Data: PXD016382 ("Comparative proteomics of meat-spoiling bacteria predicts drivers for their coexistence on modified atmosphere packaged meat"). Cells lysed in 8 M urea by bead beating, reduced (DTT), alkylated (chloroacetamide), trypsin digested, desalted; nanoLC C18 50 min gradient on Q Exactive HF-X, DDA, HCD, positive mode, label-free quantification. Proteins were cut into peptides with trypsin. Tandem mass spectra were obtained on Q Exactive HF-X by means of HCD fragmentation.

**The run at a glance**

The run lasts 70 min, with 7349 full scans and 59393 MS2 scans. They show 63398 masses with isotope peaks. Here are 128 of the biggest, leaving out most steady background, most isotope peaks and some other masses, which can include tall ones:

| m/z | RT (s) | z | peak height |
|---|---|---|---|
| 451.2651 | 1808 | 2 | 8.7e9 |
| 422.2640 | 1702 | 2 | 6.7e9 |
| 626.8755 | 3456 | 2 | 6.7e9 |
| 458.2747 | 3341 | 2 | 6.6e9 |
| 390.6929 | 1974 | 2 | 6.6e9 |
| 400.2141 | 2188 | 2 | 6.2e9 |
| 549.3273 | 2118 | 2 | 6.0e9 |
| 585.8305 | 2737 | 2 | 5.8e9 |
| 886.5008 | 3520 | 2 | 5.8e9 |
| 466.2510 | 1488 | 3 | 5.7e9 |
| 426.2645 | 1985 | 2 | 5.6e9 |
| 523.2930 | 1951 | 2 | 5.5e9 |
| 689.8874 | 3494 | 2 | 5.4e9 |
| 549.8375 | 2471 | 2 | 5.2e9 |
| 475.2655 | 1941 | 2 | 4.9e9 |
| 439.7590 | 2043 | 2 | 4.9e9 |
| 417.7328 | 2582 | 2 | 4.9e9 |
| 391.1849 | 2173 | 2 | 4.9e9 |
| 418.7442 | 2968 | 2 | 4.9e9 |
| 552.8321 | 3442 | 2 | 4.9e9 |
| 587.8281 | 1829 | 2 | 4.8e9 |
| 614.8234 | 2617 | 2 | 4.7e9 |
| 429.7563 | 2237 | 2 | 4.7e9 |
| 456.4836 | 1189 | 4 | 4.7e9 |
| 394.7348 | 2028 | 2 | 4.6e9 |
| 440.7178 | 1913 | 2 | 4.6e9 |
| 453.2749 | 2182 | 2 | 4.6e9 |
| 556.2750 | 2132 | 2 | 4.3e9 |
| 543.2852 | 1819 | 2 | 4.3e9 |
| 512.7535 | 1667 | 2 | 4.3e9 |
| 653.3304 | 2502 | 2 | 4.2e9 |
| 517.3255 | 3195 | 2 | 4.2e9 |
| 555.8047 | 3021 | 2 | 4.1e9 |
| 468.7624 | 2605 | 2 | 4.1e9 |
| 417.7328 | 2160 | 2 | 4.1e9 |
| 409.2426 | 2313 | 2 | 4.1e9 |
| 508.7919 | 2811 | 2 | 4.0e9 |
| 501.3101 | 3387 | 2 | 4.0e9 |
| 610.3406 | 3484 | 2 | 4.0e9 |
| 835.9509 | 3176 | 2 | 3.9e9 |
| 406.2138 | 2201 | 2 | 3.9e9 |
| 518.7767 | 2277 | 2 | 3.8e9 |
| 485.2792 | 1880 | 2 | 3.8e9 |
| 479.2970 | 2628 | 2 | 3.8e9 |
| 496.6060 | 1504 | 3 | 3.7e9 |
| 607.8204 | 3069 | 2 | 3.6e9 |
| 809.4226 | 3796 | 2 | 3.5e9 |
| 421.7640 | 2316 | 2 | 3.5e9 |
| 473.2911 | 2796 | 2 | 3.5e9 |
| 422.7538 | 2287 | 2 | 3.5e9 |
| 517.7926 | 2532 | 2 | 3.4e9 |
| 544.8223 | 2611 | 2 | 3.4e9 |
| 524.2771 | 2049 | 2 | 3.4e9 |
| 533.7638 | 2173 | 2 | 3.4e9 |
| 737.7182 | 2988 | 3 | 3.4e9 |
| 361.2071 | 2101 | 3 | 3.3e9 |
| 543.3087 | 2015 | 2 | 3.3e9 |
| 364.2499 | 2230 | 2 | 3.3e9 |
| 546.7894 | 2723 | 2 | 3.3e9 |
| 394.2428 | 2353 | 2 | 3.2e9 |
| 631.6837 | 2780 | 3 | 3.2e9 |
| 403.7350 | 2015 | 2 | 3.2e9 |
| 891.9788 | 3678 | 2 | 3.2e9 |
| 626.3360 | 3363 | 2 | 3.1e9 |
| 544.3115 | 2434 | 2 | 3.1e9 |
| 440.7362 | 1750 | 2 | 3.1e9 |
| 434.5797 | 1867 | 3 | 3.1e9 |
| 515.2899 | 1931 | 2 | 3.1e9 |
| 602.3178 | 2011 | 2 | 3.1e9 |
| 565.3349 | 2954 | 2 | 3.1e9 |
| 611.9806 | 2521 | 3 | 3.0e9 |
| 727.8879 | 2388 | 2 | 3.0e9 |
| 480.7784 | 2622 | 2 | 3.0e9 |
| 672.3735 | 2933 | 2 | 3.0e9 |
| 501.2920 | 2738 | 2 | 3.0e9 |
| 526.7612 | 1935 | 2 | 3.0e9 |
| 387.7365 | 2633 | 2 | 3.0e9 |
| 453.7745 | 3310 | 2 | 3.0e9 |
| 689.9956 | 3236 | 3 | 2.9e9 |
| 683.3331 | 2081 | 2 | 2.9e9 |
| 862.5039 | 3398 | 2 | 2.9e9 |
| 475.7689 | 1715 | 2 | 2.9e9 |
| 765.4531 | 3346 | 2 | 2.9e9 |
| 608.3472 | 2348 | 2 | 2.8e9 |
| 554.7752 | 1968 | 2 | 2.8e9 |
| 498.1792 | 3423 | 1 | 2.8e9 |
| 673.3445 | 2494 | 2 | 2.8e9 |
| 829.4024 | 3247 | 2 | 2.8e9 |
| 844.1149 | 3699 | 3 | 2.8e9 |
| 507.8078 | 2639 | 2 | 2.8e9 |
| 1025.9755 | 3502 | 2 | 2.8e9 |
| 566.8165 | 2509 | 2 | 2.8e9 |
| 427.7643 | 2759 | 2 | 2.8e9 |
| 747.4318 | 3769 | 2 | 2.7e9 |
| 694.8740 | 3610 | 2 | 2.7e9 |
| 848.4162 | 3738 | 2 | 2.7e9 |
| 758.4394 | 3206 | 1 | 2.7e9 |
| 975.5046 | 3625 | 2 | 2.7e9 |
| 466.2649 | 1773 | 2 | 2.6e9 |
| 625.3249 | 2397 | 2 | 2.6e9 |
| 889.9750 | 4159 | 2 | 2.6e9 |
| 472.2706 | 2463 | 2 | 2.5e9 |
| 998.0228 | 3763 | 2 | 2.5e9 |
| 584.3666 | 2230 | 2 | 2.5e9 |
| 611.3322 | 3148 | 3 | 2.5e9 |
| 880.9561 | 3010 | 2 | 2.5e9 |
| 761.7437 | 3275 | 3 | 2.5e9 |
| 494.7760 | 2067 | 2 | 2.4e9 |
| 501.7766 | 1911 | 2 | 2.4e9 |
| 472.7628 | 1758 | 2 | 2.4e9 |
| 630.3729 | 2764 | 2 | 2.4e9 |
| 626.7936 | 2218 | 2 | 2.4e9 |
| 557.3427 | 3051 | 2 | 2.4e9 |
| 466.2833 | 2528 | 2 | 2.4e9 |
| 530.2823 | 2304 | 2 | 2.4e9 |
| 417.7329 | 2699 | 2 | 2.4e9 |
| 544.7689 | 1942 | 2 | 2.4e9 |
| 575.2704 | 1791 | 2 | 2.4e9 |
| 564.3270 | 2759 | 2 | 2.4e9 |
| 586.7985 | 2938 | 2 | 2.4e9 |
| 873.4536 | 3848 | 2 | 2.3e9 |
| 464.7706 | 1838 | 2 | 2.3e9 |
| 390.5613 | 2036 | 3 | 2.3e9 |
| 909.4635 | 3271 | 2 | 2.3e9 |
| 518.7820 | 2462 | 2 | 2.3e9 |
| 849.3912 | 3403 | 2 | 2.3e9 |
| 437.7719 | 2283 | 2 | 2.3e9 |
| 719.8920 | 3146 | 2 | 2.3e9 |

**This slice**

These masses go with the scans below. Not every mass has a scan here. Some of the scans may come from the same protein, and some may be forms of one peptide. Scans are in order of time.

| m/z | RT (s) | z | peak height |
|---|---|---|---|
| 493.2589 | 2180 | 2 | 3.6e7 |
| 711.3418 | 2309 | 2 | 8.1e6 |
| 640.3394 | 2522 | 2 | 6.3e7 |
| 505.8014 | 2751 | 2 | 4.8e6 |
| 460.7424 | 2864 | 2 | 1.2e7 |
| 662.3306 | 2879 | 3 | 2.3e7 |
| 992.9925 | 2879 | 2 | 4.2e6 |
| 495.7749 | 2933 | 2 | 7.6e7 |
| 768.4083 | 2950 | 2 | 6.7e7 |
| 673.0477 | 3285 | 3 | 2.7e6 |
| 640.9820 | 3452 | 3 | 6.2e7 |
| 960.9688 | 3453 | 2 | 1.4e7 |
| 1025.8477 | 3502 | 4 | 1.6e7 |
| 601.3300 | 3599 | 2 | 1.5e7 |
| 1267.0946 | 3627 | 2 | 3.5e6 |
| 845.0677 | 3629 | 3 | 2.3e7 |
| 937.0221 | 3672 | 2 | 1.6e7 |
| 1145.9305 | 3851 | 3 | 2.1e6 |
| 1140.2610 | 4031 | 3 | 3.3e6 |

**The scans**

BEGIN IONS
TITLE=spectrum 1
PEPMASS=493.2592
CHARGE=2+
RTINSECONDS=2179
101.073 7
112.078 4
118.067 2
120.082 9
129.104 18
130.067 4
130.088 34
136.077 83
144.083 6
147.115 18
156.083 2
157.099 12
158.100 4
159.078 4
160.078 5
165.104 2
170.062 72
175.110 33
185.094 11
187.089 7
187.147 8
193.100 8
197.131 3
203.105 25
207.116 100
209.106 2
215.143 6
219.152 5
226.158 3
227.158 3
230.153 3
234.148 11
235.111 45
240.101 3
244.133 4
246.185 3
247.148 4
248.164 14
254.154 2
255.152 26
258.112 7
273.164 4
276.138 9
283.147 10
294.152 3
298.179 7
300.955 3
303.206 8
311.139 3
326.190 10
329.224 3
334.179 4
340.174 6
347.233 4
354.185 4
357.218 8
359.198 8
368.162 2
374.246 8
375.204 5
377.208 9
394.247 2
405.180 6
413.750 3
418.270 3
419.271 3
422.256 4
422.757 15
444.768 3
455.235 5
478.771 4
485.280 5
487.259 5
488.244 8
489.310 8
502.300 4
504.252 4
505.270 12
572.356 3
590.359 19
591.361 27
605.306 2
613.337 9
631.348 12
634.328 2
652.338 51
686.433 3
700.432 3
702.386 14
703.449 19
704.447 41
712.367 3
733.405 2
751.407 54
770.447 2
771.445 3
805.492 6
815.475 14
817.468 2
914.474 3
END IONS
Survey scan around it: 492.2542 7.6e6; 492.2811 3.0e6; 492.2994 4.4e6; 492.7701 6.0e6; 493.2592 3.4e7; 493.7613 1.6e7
Fragment annotation:
m/z 147.115: y1 +K
m/z 248.164: y2 +T
m/z 377.208: y3 +E
m/z 505.270: y4 +Q
m/z 652.338: y5 +F
m/z 751.407: y6 +V
m/z 914.474: y7 +Y
m/z 235.111: b2 +AY
m/z 334.179: b3 +V
m/z 129.104: y1-18
m/z 130.088: y1-17
m/z 230.153: y2-18
m/z 359.198: y3-18
m/z 487.259: y4-18
m/z 488.244: y4-17
m/z 244.133: y4-18^2
m/z 634.328: y5-18
m/z 733.405: y6-18
m/z 207.116: a2
m/z 219.152: int(VF-28)
m/z 240.101: int(QE-18)
m/z 247.148: int(VF)
m/z 258.112: int(QE)
m/z 276.138: int(FQ)
m/z 405.180: int(FQE)
m/z 504.252: int(VFQE)
m/z 101.073: immonium Q
m/z 120.082: immonium F
m/z 136.077: immonium Y
What it could be:
1. AYVFQETK - 0.99

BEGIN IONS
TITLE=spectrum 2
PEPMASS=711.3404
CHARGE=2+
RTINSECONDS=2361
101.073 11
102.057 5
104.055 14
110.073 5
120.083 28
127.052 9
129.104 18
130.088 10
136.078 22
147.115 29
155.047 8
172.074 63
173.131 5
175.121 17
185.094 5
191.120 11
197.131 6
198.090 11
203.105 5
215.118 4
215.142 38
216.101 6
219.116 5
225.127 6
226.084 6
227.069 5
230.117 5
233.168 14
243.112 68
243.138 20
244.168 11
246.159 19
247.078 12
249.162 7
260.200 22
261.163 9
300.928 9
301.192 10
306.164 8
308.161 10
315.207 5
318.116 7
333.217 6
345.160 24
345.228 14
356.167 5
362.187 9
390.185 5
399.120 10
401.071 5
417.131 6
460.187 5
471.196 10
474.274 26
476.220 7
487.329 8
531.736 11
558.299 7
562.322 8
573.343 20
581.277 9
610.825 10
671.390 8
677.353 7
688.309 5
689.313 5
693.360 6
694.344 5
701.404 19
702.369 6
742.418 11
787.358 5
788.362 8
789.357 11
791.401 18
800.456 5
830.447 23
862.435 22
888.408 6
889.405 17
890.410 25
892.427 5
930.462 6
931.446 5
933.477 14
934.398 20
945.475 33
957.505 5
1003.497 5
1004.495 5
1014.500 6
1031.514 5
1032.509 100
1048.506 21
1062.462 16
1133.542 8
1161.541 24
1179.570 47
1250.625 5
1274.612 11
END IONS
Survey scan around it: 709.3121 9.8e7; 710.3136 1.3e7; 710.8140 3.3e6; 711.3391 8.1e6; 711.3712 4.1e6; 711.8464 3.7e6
Fragment annotation:
m/z 175.121: y1 +R
m/z 246.159: y2 +A
m/z 345.228: y3 +V
m/z 474.274: y4 +E
m/z 573.343: y5 +V
m/z 701.404: y6 +Q
m/z 830.447: y7 +E
m/z 945.475: y8 +D
m/z 1032.509: y9 +S
m/z 1179.570: y10 +F
m/z 1250.625: y11 +A
m/z 172.074: b2 +GN
m/z 243.112: b3 +A
m/z 390.185: b4 +F
m/z 1014.500: y9-18
m/z 155.047: b2-17
m/z 226.084: b3-17
m/z 460.187: b5-17
m/z 215.118: a3
m/z 362.187: a4
m/z 191.120: int(AF-28)
m/z 219.116: int(AF)
m/z 101.073: immonium Q
m/z 102.057: immonium E
m/z 120.083: immonium F
What it could be:
1. GNAFSDEQVEVAR - 0.90

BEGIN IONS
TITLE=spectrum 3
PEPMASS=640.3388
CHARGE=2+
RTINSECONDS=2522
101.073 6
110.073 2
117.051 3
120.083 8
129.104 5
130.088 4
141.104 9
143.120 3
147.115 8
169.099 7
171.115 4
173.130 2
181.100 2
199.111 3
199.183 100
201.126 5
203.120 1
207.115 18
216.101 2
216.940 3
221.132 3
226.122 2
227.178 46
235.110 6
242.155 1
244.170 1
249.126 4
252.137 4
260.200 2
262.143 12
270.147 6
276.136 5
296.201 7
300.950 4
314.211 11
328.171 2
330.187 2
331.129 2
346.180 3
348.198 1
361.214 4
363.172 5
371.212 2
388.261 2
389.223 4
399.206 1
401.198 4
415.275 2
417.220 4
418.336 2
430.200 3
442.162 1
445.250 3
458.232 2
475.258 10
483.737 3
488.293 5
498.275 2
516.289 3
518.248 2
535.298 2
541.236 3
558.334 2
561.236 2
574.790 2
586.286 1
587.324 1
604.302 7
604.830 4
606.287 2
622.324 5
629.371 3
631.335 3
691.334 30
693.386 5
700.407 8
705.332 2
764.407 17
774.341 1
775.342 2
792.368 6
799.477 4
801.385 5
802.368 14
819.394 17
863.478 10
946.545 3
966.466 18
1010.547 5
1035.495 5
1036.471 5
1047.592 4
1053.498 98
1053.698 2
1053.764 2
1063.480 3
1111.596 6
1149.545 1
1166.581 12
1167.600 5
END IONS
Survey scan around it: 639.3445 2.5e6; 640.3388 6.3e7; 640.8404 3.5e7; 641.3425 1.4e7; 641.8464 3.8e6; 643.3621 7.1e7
Fragment annotation:
m/z 147.115: y1 +K
m/z 262.143: y2 +D
m/z 361.214: y3 +V
m/z 475.258: y4 +N
m/z 604.302: y5 +E
m/z 691.334: y6 +S
m/z 819.394: y7 +Q
m/z 966.466: y8 +F
m/z 483.737: y8^2
m/z 1053.498: y9 +S
m/z 1166.581: y10 +L
m/z 227.178: b2 +IL
m/z 314.211: b3 +S
m/z 129.104: y1-18
m/z 130.088: y1-17
m/z 458.232: y4-17
m/z 586.286: y5-18
m/z 801.385: y7-18
m/z 802.368: y7-17
m/z 401.198: y7-18^2
m/z 1035.495: y9-18
m/z 1036.471: y9-17
m/z 518.248: y9-18^2
m/z 574.790: y10-18^2
m/z 296.201: b3-18
m/z 199.183: a2
m/z 631.335: precursor-18^2
m/z 173.130: int(LS-28)
m/z 201.126: int(LS)
m/z 207.115: int(SF-28)
m/z 216.101: int(QS)
m/z 235.110: int(SF)
m/z 276.136: int(FQ)
m/z 330.187: int(LSF-18)
m/z 331.129: int(SEN)
m/z 348.198: int(LSF)
m/z 363.172: int(SFQ)
m/z 430.200: int(SENV)
m/z 101.073: immonium Q
m/z 120.083: immonium F
What it could be:
1. ILSFQSENVDK - 0.99

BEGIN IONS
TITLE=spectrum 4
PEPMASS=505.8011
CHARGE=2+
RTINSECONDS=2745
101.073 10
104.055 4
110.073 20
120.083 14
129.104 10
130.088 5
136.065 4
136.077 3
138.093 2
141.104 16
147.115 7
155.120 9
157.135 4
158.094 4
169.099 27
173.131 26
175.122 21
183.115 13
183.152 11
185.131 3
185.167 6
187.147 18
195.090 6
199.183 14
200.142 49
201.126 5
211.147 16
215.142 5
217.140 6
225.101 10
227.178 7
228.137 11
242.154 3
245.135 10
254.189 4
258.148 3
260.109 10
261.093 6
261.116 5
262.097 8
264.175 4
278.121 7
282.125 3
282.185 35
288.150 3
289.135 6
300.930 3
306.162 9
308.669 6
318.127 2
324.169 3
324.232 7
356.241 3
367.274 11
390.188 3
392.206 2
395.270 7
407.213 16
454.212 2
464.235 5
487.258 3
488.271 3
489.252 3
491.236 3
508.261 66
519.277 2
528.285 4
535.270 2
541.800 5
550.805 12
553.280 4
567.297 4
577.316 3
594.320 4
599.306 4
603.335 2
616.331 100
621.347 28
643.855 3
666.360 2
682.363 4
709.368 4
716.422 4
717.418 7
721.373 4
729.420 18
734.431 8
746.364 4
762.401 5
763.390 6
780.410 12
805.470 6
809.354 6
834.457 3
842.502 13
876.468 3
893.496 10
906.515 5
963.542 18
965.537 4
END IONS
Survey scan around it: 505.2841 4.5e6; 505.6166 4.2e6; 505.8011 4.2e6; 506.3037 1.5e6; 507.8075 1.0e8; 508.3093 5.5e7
Fragment annotation: no assignments
What it could be: unidentified

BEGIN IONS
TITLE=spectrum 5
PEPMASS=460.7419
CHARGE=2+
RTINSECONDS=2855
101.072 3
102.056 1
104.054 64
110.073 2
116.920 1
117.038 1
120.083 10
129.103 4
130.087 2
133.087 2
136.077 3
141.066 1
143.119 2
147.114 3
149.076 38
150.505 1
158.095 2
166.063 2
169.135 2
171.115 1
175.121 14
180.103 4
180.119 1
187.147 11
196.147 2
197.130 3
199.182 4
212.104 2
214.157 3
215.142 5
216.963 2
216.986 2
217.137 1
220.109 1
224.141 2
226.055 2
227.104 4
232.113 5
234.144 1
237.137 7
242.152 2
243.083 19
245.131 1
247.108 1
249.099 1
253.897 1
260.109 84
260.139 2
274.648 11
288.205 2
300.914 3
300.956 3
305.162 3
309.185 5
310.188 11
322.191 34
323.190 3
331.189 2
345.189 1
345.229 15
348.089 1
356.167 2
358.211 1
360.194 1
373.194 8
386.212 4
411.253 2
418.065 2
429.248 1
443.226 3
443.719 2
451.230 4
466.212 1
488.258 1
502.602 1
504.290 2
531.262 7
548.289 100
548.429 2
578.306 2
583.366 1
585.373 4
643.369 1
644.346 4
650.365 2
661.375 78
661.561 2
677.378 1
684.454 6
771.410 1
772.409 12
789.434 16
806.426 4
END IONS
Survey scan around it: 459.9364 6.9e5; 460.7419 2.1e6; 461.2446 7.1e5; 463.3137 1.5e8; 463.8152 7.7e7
Fragment annotation:
m/z 175.121: y1 +R
m/z 322.191: y2 +F
m/z 548.289: y4 +PE
m/z 274.648: y4^2
m/z 661.375: y5 +L
m/z 331.189: y5^2
m/z 789.434: y6 +Q
m/z 260.109: b2 +MQ
m/z 373.194: b3 +L
m/z 158.095: y1-17
m/z 305.162: y2-17
m/z 531.262: y4-17
m/z 643.369: y5-18
m/z 644.346: y5-17
m/z 772.409: y6-17
m/z 386.212: y6-18^2
m/z 243.083: b2-17
m/z 356.167: b3-17
m/z 232.113: a2
m/z 214.157: int(QL-28)
m/z 227.104: int(PE)
m/z 242.152: int(QL)
m/z 101.072: immonium Q
m/z 102.056: immonium E
m/z 104.054: immonium M
m/z 120.083: immonium F
What it could be:
1. MQLPEFR - 0.99

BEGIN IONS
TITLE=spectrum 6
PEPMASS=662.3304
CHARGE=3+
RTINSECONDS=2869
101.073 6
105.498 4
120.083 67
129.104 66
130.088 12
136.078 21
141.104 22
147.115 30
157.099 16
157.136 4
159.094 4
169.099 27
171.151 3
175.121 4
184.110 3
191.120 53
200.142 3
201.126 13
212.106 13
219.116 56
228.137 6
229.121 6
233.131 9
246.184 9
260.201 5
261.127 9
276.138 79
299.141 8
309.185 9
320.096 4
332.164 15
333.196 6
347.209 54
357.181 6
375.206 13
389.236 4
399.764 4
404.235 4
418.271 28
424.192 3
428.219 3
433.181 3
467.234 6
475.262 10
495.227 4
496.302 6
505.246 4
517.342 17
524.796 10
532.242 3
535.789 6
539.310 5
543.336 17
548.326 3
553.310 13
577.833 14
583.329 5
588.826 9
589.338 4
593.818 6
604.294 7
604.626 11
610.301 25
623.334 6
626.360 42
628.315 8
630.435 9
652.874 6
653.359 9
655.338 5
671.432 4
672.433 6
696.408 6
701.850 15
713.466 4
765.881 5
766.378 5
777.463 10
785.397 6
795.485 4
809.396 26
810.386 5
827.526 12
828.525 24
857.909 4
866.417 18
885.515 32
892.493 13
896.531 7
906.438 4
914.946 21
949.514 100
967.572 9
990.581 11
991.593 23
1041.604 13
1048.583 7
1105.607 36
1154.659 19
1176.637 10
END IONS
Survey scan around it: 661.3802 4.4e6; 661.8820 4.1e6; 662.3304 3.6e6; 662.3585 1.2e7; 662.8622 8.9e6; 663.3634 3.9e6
Fragment annotation:
m/z 175.121: y1 +R
m/z 623.334: y4 +EYR
m/z 809.396: y6 +AD
m/z 505.246: y8^2 +AE
m/z 628.315: y10^2 +FV
m/z 701.850: y11^2 +F
m/z 765.881: y12^2 +Q
m/z 866.417: y14^2 +NS
m/z 914.946: y15^2 +P
m/z 610.301: y15^3
m/z 157.099: b2 +GV
m/z 857.909: y14-17^2
m/z 906.438: y15-17^2
m/z 129.104: a2
m/z 101.073: immonium Q
m/z 120.083: immonium F
m/z 136.078: immonium Y
m/z 766.378: y12^2 iso1
What it could be:
1. GVPNSQFFVAEADEYRR - 0.99

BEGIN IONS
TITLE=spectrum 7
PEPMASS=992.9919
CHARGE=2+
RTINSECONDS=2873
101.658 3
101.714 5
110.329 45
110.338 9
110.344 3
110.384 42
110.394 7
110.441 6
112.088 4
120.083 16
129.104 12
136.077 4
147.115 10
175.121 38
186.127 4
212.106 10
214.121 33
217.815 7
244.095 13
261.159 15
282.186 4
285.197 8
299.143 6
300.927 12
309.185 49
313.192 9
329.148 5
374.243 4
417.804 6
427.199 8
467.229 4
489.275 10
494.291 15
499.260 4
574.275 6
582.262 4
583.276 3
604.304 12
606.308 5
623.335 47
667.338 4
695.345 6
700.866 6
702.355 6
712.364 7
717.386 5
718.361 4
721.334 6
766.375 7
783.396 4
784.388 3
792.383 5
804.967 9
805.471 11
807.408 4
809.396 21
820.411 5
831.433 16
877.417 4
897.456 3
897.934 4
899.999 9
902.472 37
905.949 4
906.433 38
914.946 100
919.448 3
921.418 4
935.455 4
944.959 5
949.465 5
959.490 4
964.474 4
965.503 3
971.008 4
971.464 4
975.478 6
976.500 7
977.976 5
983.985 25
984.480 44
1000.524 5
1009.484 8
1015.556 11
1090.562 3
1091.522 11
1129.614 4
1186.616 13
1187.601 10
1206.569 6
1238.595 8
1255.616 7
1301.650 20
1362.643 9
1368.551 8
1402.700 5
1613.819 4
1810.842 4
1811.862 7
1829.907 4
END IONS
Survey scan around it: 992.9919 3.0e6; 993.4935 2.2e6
Same neutral mass as scan 6, at another charge and at about the same time. Recurring here: scan 6's y1, y4, y6 and y15^2.
Fragment annotation:
m/z 175.121: y1 +R
m/z 494.291: y3 +YR
m/z 623.335: y4 +E
m/z 809.396: y6 +AD
m/z 1009.484: y8 +AE
m/z 1255.616: y10 +FV
m/z 1402.700: y11 +F
m/z 914.946: y15^2
m/z 964.474: y16^2 +V
m/z 583.276: b6
m/z 877.417: b8 +FF
m/z 976.500: b9 +V
m/z 1362.643: b13
m/z 1810.842: b16 +EYR
m/z 905.949: b16^2
m/z 606.308: y4-17
m/z 721.334: y5-17
m/z 792.383: y6-17
m/z 921.418: y7-17
m/z 1091.522: y9-17
m/z 1238.595: y10-17
m/z 1811.862: y15-17
m/z 906.433: y15-17^2
m/z 959.490: b9-17
m/z 129.104: a2
m/z 983.985: precursor-18^2
m/z 984.480: precursor-17^2
m/z 212.106: int(PN)
m/z 427.199: int(PNSQ)
m/z 112.088: immonium R-17
m/z 120.083: immonium F
m/z 136.077: immonium Y
What it could be:
1. GVPNSQFFVAEADEYRR - 0.99

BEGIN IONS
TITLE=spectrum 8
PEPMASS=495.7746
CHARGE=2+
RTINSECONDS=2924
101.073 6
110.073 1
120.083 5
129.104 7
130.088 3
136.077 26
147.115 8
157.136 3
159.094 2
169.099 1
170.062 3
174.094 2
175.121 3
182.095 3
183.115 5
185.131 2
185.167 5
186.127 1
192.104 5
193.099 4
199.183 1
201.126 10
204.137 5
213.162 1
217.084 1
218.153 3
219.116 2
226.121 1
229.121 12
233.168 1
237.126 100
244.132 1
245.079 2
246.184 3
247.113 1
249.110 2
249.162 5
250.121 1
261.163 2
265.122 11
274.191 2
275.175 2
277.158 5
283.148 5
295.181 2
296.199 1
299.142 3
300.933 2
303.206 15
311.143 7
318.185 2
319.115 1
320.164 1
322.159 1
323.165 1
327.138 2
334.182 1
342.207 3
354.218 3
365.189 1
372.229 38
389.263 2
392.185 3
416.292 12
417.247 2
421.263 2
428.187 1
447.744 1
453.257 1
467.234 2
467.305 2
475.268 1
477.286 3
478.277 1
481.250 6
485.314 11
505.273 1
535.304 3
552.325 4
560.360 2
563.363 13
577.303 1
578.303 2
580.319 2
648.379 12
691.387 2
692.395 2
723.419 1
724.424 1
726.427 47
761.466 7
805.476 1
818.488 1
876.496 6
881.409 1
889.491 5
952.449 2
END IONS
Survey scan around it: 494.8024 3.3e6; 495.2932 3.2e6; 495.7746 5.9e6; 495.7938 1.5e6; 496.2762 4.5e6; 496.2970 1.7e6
Fragment annotation:
m/z 147.115: y1 +K
m/z 246.184: y2 +V
m/z 303.206: y3 +G
m/z 416.292: y4 +I
m/z 563.363: y5 +F
m/z 726.427: y6 +Y
m/z 889.491: y7 +Y
m/z 265.122: b2 +TY
m/z 428.187: b3 +Y
m/z 129.104: y1-18
m/z 130.088: y1-17
m/z 247.113: b2-18
m/z 237.126: a2
m/z 233.168: int(FI-28)
m/z 261.163: int(FI)
m/z 283.148: int(YF-28)
m/z 299.142: int(YY-28)
m/z 311.143: int(YF)
m/z 318.185: int(FIG)
m/z 327.138: int(YY)
m/z 481.250: int(YFIG)
m/z 120.083: immonium F
m/z 136.077: immonium Y
What it could be:
1. TYYFIGVK - 0.99
Probable co-eluting peptide: LDIYLPAGK, 2+, precursor 495.29. Ions: y2 204.137, b2 229.121, y3 275.175, b3 342.207, y4 372.229, y5 485.314, b4 505.273, y6 648.379, y7 761.466, y8 876.496

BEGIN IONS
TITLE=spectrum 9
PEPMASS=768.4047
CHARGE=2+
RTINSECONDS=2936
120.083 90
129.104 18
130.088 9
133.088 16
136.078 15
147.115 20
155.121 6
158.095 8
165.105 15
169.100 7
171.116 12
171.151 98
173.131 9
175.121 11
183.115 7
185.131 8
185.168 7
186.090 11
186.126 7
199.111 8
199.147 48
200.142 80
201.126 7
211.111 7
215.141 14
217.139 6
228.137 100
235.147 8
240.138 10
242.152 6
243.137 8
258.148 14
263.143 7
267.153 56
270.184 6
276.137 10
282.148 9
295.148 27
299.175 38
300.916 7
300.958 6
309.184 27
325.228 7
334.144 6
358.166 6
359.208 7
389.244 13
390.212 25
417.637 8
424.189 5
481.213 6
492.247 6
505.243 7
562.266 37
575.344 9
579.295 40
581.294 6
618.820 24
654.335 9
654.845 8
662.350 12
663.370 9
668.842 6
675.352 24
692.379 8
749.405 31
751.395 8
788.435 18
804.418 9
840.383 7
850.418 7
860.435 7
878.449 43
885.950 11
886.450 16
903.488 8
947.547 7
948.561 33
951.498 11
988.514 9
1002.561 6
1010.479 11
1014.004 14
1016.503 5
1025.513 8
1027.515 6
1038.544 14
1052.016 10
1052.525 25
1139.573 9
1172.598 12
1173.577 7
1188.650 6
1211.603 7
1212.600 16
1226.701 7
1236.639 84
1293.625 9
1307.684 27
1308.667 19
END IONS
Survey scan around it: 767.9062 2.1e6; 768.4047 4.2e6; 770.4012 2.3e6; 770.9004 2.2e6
Fragment annotation:
m/z 175.121: y1 +R
m/z 390.212: y4 +GTG
m/z 505.243: y5 +D
m/z 562.266: y6 +G
m/z 675.352: y7 +I
m/z 788.435: y8 +L
m/z 951.498: y9 +Y
m/z 1038.544: y10 +S
m/z 1139.573: y11 +T
m/z 1236.639: y12 +P
m/z 618.820: y12^2
m/z 1307.684: y13 +A
m/z 654.335: y13^2
m/z 228.137: b2 +NI
m/z 299.175: b3 +A
m/z 158.095: y1-17
m/z 211.111: b2-17
m/z 282.148: b3-17
m/z 200.142: a2
m/z 136.078: immonium Y
What it could be:
1. NIAPTSYLIGDGTGR via the M+1 peak - 0.99

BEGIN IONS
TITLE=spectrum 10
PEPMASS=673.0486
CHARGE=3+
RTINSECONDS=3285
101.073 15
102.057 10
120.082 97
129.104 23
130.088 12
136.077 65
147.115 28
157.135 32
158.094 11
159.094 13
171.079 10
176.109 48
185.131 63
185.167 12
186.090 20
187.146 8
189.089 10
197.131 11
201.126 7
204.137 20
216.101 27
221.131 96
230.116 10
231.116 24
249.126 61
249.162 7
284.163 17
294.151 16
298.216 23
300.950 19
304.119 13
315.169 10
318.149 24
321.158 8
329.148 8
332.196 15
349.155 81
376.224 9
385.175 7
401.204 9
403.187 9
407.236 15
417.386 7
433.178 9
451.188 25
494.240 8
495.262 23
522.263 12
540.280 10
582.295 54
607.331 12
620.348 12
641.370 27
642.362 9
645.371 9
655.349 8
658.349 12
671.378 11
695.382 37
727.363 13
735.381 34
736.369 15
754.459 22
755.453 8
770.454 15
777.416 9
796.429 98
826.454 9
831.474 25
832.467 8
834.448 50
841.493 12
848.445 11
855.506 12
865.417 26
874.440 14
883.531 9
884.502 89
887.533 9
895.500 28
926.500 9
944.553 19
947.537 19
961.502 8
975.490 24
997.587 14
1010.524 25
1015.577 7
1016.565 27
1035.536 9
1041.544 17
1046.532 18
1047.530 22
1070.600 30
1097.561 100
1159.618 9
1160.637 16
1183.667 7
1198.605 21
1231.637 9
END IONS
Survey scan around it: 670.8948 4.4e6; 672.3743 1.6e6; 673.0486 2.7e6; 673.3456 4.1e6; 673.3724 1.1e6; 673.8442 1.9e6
Fragment annotation:
m/z 147.115: y1 +K
m/z 294.151: y2 +M[Oxidation]
m/z 407.236: y3 +L
m/z 620.348: y5 +NV
m/z 735.381: y6 +D
m/z 834.448: y7 +V
m/z 947.537: y8 +I
m/z 641.370: b6
m/z 754.459: b7 +L
m/z 841.493: b8 +S
m/z 1070.600: b10 +TQ
m/z 1183.667: b11 +I
m/z 129.104: y1-18
m/z 130.088: y1-17
m/z 671.378: y6-64
m/z 770.454: y7-64
m/z 883.531: y8-64
m/z 1159.618: y10-17
m/z 101.073: immonium Q
m/z 102.057: immonium E
What it could be:
1. KALEQALSTQIVDNVLM[Oxidation]K - 0.90
Probable co-eluting peptide: FTSDVTLSYQGK, 2+, precursor 673.35. Ions: y2 204.137, b2 249.126, y3 332.196, b4 451.188, y4 495.262, y5 582.295, y6 695.382, y7 796.429, y8 895.500, y9 1010.524, y10 1097.561, y11 1198.605

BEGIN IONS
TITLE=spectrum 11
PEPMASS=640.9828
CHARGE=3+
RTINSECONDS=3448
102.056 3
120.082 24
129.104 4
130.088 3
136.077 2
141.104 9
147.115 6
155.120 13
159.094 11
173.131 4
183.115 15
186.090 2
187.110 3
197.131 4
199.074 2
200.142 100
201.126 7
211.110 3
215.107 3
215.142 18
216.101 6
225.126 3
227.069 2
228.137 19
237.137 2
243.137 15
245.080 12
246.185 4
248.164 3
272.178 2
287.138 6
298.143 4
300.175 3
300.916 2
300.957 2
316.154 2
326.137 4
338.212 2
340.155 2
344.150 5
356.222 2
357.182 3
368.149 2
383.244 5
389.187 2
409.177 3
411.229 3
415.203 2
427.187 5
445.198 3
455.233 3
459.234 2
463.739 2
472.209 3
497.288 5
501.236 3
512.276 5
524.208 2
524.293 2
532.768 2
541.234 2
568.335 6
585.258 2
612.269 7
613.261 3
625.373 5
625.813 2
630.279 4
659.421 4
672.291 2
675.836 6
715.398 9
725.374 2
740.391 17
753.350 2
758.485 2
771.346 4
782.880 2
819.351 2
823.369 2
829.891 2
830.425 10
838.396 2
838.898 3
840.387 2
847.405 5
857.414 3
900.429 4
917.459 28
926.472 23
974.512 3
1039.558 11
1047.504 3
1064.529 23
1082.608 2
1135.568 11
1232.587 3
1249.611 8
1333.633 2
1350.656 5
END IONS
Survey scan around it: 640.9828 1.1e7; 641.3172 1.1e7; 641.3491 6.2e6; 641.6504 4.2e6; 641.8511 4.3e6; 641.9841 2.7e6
Fragment annotation:
m/z 147.115: y1 +K
m/z 246.185: y2 +V
m/z 383.244: y3 +H
m/z 497.288: y4 +N
m/z 715.398: y6 +FA
m/z 830.425: y7 +D
m/z 917.459: y8 +S
m/z 459.234: y8^2
m/z 1064.529: y9 +F
m/z 532.768: y9^2
m/z 1135.568: y10 +A
m/z 1249.611: y11 +N
m/z 1350.656: y12 +T
m/z 675.836: y12^2
m/z 725.374: y13^2 +V
m/z 782.880: y14^2 +D
m/z 847.405: y15^2 +E
m/z 228.137: b2 +NI
m/z 357.182: b3 +E
m/z 472.209: b4 +D
m/z 857.414: b8
m/z 129.104: y1-18
m/z 130.088: y1-17
m/z 900.429: y8-17
m/z 1047.504: y9-17
m/z 1232.587: y11-17
m/z 1333.633: y12-17
m/z 838.396: y15-18^2
m/z 838.898: y15-17^2
m/z 211.110: b2-17
m/z 340.155: b3-17
m/z 840.387: b8-17
m/z 200.142: a2
m/z 173.131: int(VT-28)
m/z 183.115: int(VT-18)
m/z 186.090: int(NA)
m/z 187.110: int(DV-28)
m/z 201.126: int(VT)
m/z 215.107: int(DV)
m/z 216.101: int(TN)
m/z 227.069: int(ED-18)
m/z 237.137: int(HV)
m/z 245.080: int(ED)
m/z 287.138: int(TNA)
m/z 298.143: int(DVT-18)
m/z 316.154: int(DVT)
m/z 326.137: int(EDV-18)
m/z 344.150: int(EDV)
m/z 445.198: int(EDVT)
m/z 102.056: immonium E
m/z 120.082: immonium F
What it could be:
1. NIEDVTNAFSDFANHVK - 0.99
Probable co-eluting peptide: ELLWDLTYTK, 2+, precursor 641.35. Ions: b2 243.137, y2 248.164, b3 356.222, y3 411.229, y4 512.276, y6 740.391, y7 926.472, y8 1039.558

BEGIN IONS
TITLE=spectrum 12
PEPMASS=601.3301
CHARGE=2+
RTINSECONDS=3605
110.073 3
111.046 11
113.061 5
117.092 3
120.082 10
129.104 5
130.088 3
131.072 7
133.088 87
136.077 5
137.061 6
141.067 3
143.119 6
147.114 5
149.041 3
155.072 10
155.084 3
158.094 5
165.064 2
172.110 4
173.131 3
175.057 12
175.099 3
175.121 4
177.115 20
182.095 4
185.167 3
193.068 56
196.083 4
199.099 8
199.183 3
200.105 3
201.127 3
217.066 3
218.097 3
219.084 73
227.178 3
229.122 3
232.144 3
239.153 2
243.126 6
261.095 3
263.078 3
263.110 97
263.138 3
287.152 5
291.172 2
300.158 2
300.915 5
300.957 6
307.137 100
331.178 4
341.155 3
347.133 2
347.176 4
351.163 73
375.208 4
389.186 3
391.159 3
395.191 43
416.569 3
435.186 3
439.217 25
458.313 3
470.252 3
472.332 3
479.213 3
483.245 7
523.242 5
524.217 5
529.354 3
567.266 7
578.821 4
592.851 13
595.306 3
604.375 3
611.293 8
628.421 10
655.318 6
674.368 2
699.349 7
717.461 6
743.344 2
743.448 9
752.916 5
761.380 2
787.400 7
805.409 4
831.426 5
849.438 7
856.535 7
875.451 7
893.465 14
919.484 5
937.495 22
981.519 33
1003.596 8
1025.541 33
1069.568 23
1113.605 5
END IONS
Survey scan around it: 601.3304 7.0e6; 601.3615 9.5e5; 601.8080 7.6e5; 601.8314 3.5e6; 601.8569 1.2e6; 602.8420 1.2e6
Fragment annotation: no assignments
What it could be: none found

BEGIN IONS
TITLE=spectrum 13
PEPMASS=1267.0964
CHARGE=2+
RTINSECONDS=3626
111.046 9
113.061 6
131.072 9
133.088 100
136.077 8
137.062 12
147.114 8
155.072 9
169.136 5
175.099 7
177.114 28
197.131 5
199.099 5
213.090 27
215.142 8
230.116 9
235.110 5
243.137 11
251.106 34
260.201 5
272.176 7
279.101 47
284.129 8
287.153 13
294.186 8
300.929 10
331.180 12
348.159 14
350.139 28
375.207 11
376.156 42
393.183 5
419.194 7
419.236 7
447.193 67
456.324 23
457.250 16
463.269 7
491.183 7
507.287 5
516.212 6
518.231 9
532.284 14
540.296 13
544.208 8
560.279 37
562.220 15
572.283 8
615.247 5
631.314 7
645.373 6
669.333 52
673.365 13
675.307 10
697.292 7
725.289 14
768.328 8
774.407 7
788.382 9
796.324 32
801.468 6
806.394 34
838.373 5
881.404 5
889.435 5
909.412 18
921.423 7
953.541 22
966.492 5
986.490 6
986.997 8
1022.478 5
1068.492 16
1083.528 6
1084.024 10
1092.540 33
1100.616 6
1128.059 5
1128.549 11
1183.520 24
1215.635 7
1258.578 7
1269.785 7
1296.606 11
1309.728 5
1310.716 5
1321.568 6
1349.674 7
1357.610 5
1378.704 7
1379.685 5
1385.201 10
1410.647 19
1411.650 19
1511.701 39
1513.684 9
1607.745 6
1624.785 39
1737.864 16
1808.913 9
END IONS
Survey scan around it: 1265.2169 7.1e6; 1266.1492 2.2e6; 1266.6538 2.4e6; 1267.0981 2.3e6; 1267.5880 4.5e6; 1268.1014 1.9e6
Fragment annotation:
m/z 147.114: y1 +K
m/z 294.186: y2 +F
m/z 457.250: y3 +Y
m/z 572.283: y4 +D
m/z 669.333: y5 +P
m/z 806.394: y6 +H
m/z 921.423: y7 +D
m/z 1068.492: y8 +F
m/z 1183.520: y9 +D
m/z 1296.606: y10 +I
m/z 1410.647: y11 +N
m/z 1511.701: y12 +T
m/z 1624.785: y13 +L
m/z 1737.864: y14 +I
m/z 1808.913: y15 +A
m/z 986.490: y16^2 +Y
m/z 1092.540: y18^2 +PD
m/z 1128.059: y19^2 +A
m/z 279.101: b2 +DY
m/z 350.139: b3 +A
m/z 447.193: b4 +P
m/z 562.220: b5 +D
m/z 725.289: b6 +Y
m/z 796.324: b7 +A
m/z 909.412: b8 +I
m/z 788.382: y6-18
m/z 1607.745: y13-17
m/z 1083.528: y18-18^2
m/z 1084.024: y18-17^2
m/z 544.208: b5-18
m/z 251.106: a2
m/z 697.292: a6
m/z 768.328: a7
m/z 1258.578: precursor-17^2
m/z 197.131: int(LT-18)
m/z 213.090: int(PD)
m/z 215.142: int(LT)
m/z 235.110: int(YA)
m/z 284.129: int(APD)
m/z 376.156: int(PDY)
m/z 560.279: int(PDYAI)
m/z 673.365: int(PDYAIL)
m/z 136.077: immonium Y
m/z 986.997: y16^2 iso1
m/z 1411.650: y11 iso1
What it could be:
1. DYAPDYAILTNIDFDHPDYFK - 0.99

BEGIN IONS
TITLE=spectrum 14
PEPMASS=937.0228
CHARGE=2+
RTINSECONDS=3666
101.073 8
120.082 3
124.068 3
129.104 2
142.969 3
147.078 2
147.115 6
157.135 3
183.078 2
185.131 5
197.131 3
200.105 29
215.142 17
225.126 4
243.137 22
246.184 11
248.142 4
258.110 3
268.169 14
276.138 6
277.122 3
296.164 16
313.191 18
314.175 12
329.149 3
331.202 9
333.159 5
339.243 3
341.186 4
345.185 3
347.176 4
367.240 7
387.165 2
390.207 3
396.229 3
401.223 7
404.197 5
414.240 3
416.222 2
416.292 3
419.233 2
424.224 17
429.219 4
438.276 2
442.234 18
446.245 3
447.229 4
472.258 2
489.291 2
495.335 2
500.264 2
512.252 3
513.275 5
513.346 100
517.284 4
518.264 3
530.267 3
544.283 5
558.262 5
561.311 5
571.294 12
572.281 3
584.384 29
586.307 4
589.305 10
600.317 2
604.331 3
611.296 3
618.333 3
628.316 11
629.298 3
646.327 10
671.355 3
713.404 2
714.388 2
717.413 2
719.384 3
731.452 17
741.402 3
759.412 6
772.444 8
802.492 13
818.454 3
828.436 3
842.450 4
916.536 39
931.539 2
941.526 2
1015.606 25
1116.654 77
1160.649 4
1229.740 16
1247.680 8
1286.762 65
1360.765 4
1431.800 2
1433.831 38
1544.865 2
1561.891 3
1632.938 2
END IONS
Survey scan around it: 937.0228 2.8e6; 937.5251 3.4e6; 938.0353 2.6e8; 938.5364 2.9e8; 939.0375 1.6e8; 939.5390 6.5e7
Fragment annotation:
m/z 147.115: y1 +K
m/z 719.384: y6
m/z 818.454: y7 +V
m/z 931.539: y8 +I
m/z 1160.649: y10 +TQ
m/z 1247.680: y11 +S
m/z 1360.765: y12 +L
m/z 1431.800: y13 +A
m/z 185.131: b2 +AL
m/z 314.175: b3 +E
m/z 442.234: b4 +Q
m/z 513.275: b5 +A
m/z 129.104: y1-18
m/z 296.164: b3-18
m/z 424.224: b4-18
m/z 157.135: a2
m/z 414.240: a4
m/z 101.073: immonium Q
What it could be:
1. ALEQALSTQIVDNVLMK - 0.90

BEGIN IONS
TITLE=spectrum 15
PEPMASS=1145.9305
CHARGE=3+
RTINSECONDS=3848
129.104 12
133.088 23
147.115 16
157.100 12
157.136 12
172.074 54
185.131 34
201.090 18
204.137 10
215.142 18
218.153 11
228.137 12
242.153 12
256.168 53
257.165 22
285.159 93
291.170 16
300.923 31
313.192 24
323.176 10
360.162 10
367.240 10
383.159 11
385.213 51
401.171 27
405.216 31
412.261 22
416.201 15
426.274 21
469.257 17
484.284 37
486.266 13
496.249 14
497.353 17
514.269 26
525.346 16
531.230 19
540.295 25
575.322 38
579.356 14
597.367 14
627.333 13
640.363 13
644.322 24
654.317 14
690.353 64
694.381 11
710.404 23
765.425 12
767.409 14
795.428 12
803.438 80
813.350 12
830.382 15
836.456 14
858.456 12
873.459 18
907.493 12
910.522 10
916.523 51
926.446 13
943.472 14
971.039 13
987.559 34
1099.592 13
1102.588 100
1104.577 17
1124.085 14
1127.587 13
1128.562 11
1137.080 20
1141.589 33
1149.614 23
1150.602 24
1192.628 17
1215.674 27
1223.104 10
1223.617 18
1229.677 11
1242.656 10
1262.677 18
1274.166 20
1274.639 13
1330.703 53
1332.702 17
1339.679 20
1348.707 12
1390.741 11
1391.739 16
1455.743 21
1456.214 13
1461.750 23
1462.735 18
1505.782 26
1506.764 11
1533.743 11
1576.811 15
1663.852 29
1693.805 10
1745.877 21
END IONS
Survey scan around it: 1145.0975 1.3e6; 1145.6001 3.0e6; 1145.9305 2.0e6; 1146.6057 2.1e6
Fragment annotation:
m/z 147.115: y1 +K
m/z 204.137: y2 +G
m/z 469.257: y5 +GAH
m/z 540.295: y6 +A
m/z 710.404: y8 +AV
m/z 910.522: y10 +SI
m/z 1141.589: y22^2
m/z 185.131: b2 +AL
m/z 256.168: b3 +A
m/z 426.274: b5 +LG
m/z 525.346: b6 +V
m/z 129.104: y1-18
m/z 157.136: a2
m/z 497.353: a6
What it could be:
1. ALALGVTMMTYPEAVQEQIM[Oxidation]QTTSIAVAGAHGK via the M+2 peak - 0.85

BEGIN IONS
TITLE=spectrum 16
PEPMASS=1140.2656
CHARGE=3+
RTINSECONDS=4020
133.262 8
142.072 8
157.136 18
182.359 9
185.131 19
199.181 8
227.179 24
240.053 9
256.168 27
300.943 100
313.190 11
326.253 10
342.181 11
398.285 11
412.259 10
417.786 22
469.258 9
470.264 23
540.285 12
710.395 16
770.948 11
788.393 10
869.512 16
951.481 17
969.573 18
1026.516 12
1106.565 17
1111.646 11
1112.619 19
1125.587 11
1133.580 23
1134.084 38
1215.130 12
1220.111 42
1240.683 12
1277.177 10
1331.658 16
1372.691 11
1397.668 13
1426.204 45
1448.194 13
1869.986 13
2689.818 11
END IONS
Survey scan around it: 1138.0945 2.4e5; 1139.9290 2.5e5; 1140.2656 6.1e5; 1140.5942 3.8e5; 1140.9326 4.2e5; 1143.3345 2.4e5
Fragment annotation:
m/z 469.258: y5
m/z 540.285: y6 +A
m/z 710.395: y8 +AV
m/z 1112.619: y12
m/z 1240.683: y13 +Q
m/z 1869.986: y18
m/z 1133.580: y22^2
m/z 1215.130: y23^2 +Y
m/z 185.131: b2 +AL
m/z 256.168: b3 +A
m/z 157.136: a2
m/z 1134.084: y22^2 iso1
What it could be:
1. ALALGVTMMTYPEAVQEQIMQTTSIAVAGAHGK via the M+1 peak - 0.85

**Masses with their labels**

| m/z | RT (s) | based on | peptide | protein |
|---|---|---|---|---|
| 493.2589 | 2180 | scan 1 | AYVFQETK | Phage protein (A0A9Q3XUI1) |
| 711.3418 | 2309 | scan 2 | GNAFSDEQVEVAR | murC |
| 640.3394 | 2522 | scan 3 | ILSFQSENVDK | murC |
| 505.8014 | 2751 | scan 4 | not assigned | - |
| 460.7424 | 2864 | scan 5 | MQLPEFR | Phage protein (A0A9Q3XUI1) |
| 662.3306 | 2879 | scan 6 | GVPNSQFFVAEADEYRR | murC |
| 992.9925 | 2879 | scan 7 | GVPNSQFFVAEADEYRR | murC |
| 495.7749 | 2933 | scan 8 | TYYFIGVK | murC |
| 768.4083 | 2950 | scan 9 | NIAPTSYLIGDGTGR via the M+1 peak | murC |
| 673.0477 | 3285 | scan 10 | KALEQALSTQIVDNVLM[Oxidation]K | Phage protein (A0A9Q3XUI1) |
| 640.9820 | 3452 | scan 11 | NIEDVTNAFSDFANHVK | murC |
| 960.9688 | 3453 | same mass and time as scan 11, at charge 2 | NIEDVTNAFSDFANHVK | murC |
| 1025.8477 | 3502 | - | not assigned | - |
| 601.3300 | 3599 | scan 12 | not assigned | - |
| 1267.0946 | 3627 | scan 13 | DYAPDYAILTNIDFDHPDYFK | murC |
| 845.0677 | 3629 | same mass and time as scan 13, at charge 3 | DYAPDYAILTNIDFDHPDYFK | murC |
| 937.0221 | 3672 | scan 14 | ALEQALSTQIVDNVLMK | Phage protein (A0A9Q3XUI1) |
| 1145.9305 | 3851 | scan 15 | ALALGVTMMTYPEAVQEQIM[Oxidation]QTTSIAVAGAHGK via the M+2 peak | murC |
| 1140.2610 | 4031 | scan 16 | ALALGVTMMTYPEAVQEQIMQTTSIAVAGAHGK via the M+1 peak | murC |

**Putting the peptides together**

- Scans 1, 5, 10 and 14: 4 peptides of Phage protein (C122C_1586, A0A9Q3XUI1). These scans cover residues 1-33 of its 101 residues.
- Scans 2, 3, 6, 7, 8, 9, 11, 13, 15 and 16: 8 peptides of UDP-N-acetylmuramate--L-alanine ligase (murC, A0ABM9V1Q2). These scans cover residues 4-11, 51-61, 70-115, 128-159 and 163-200 of its 444 residues.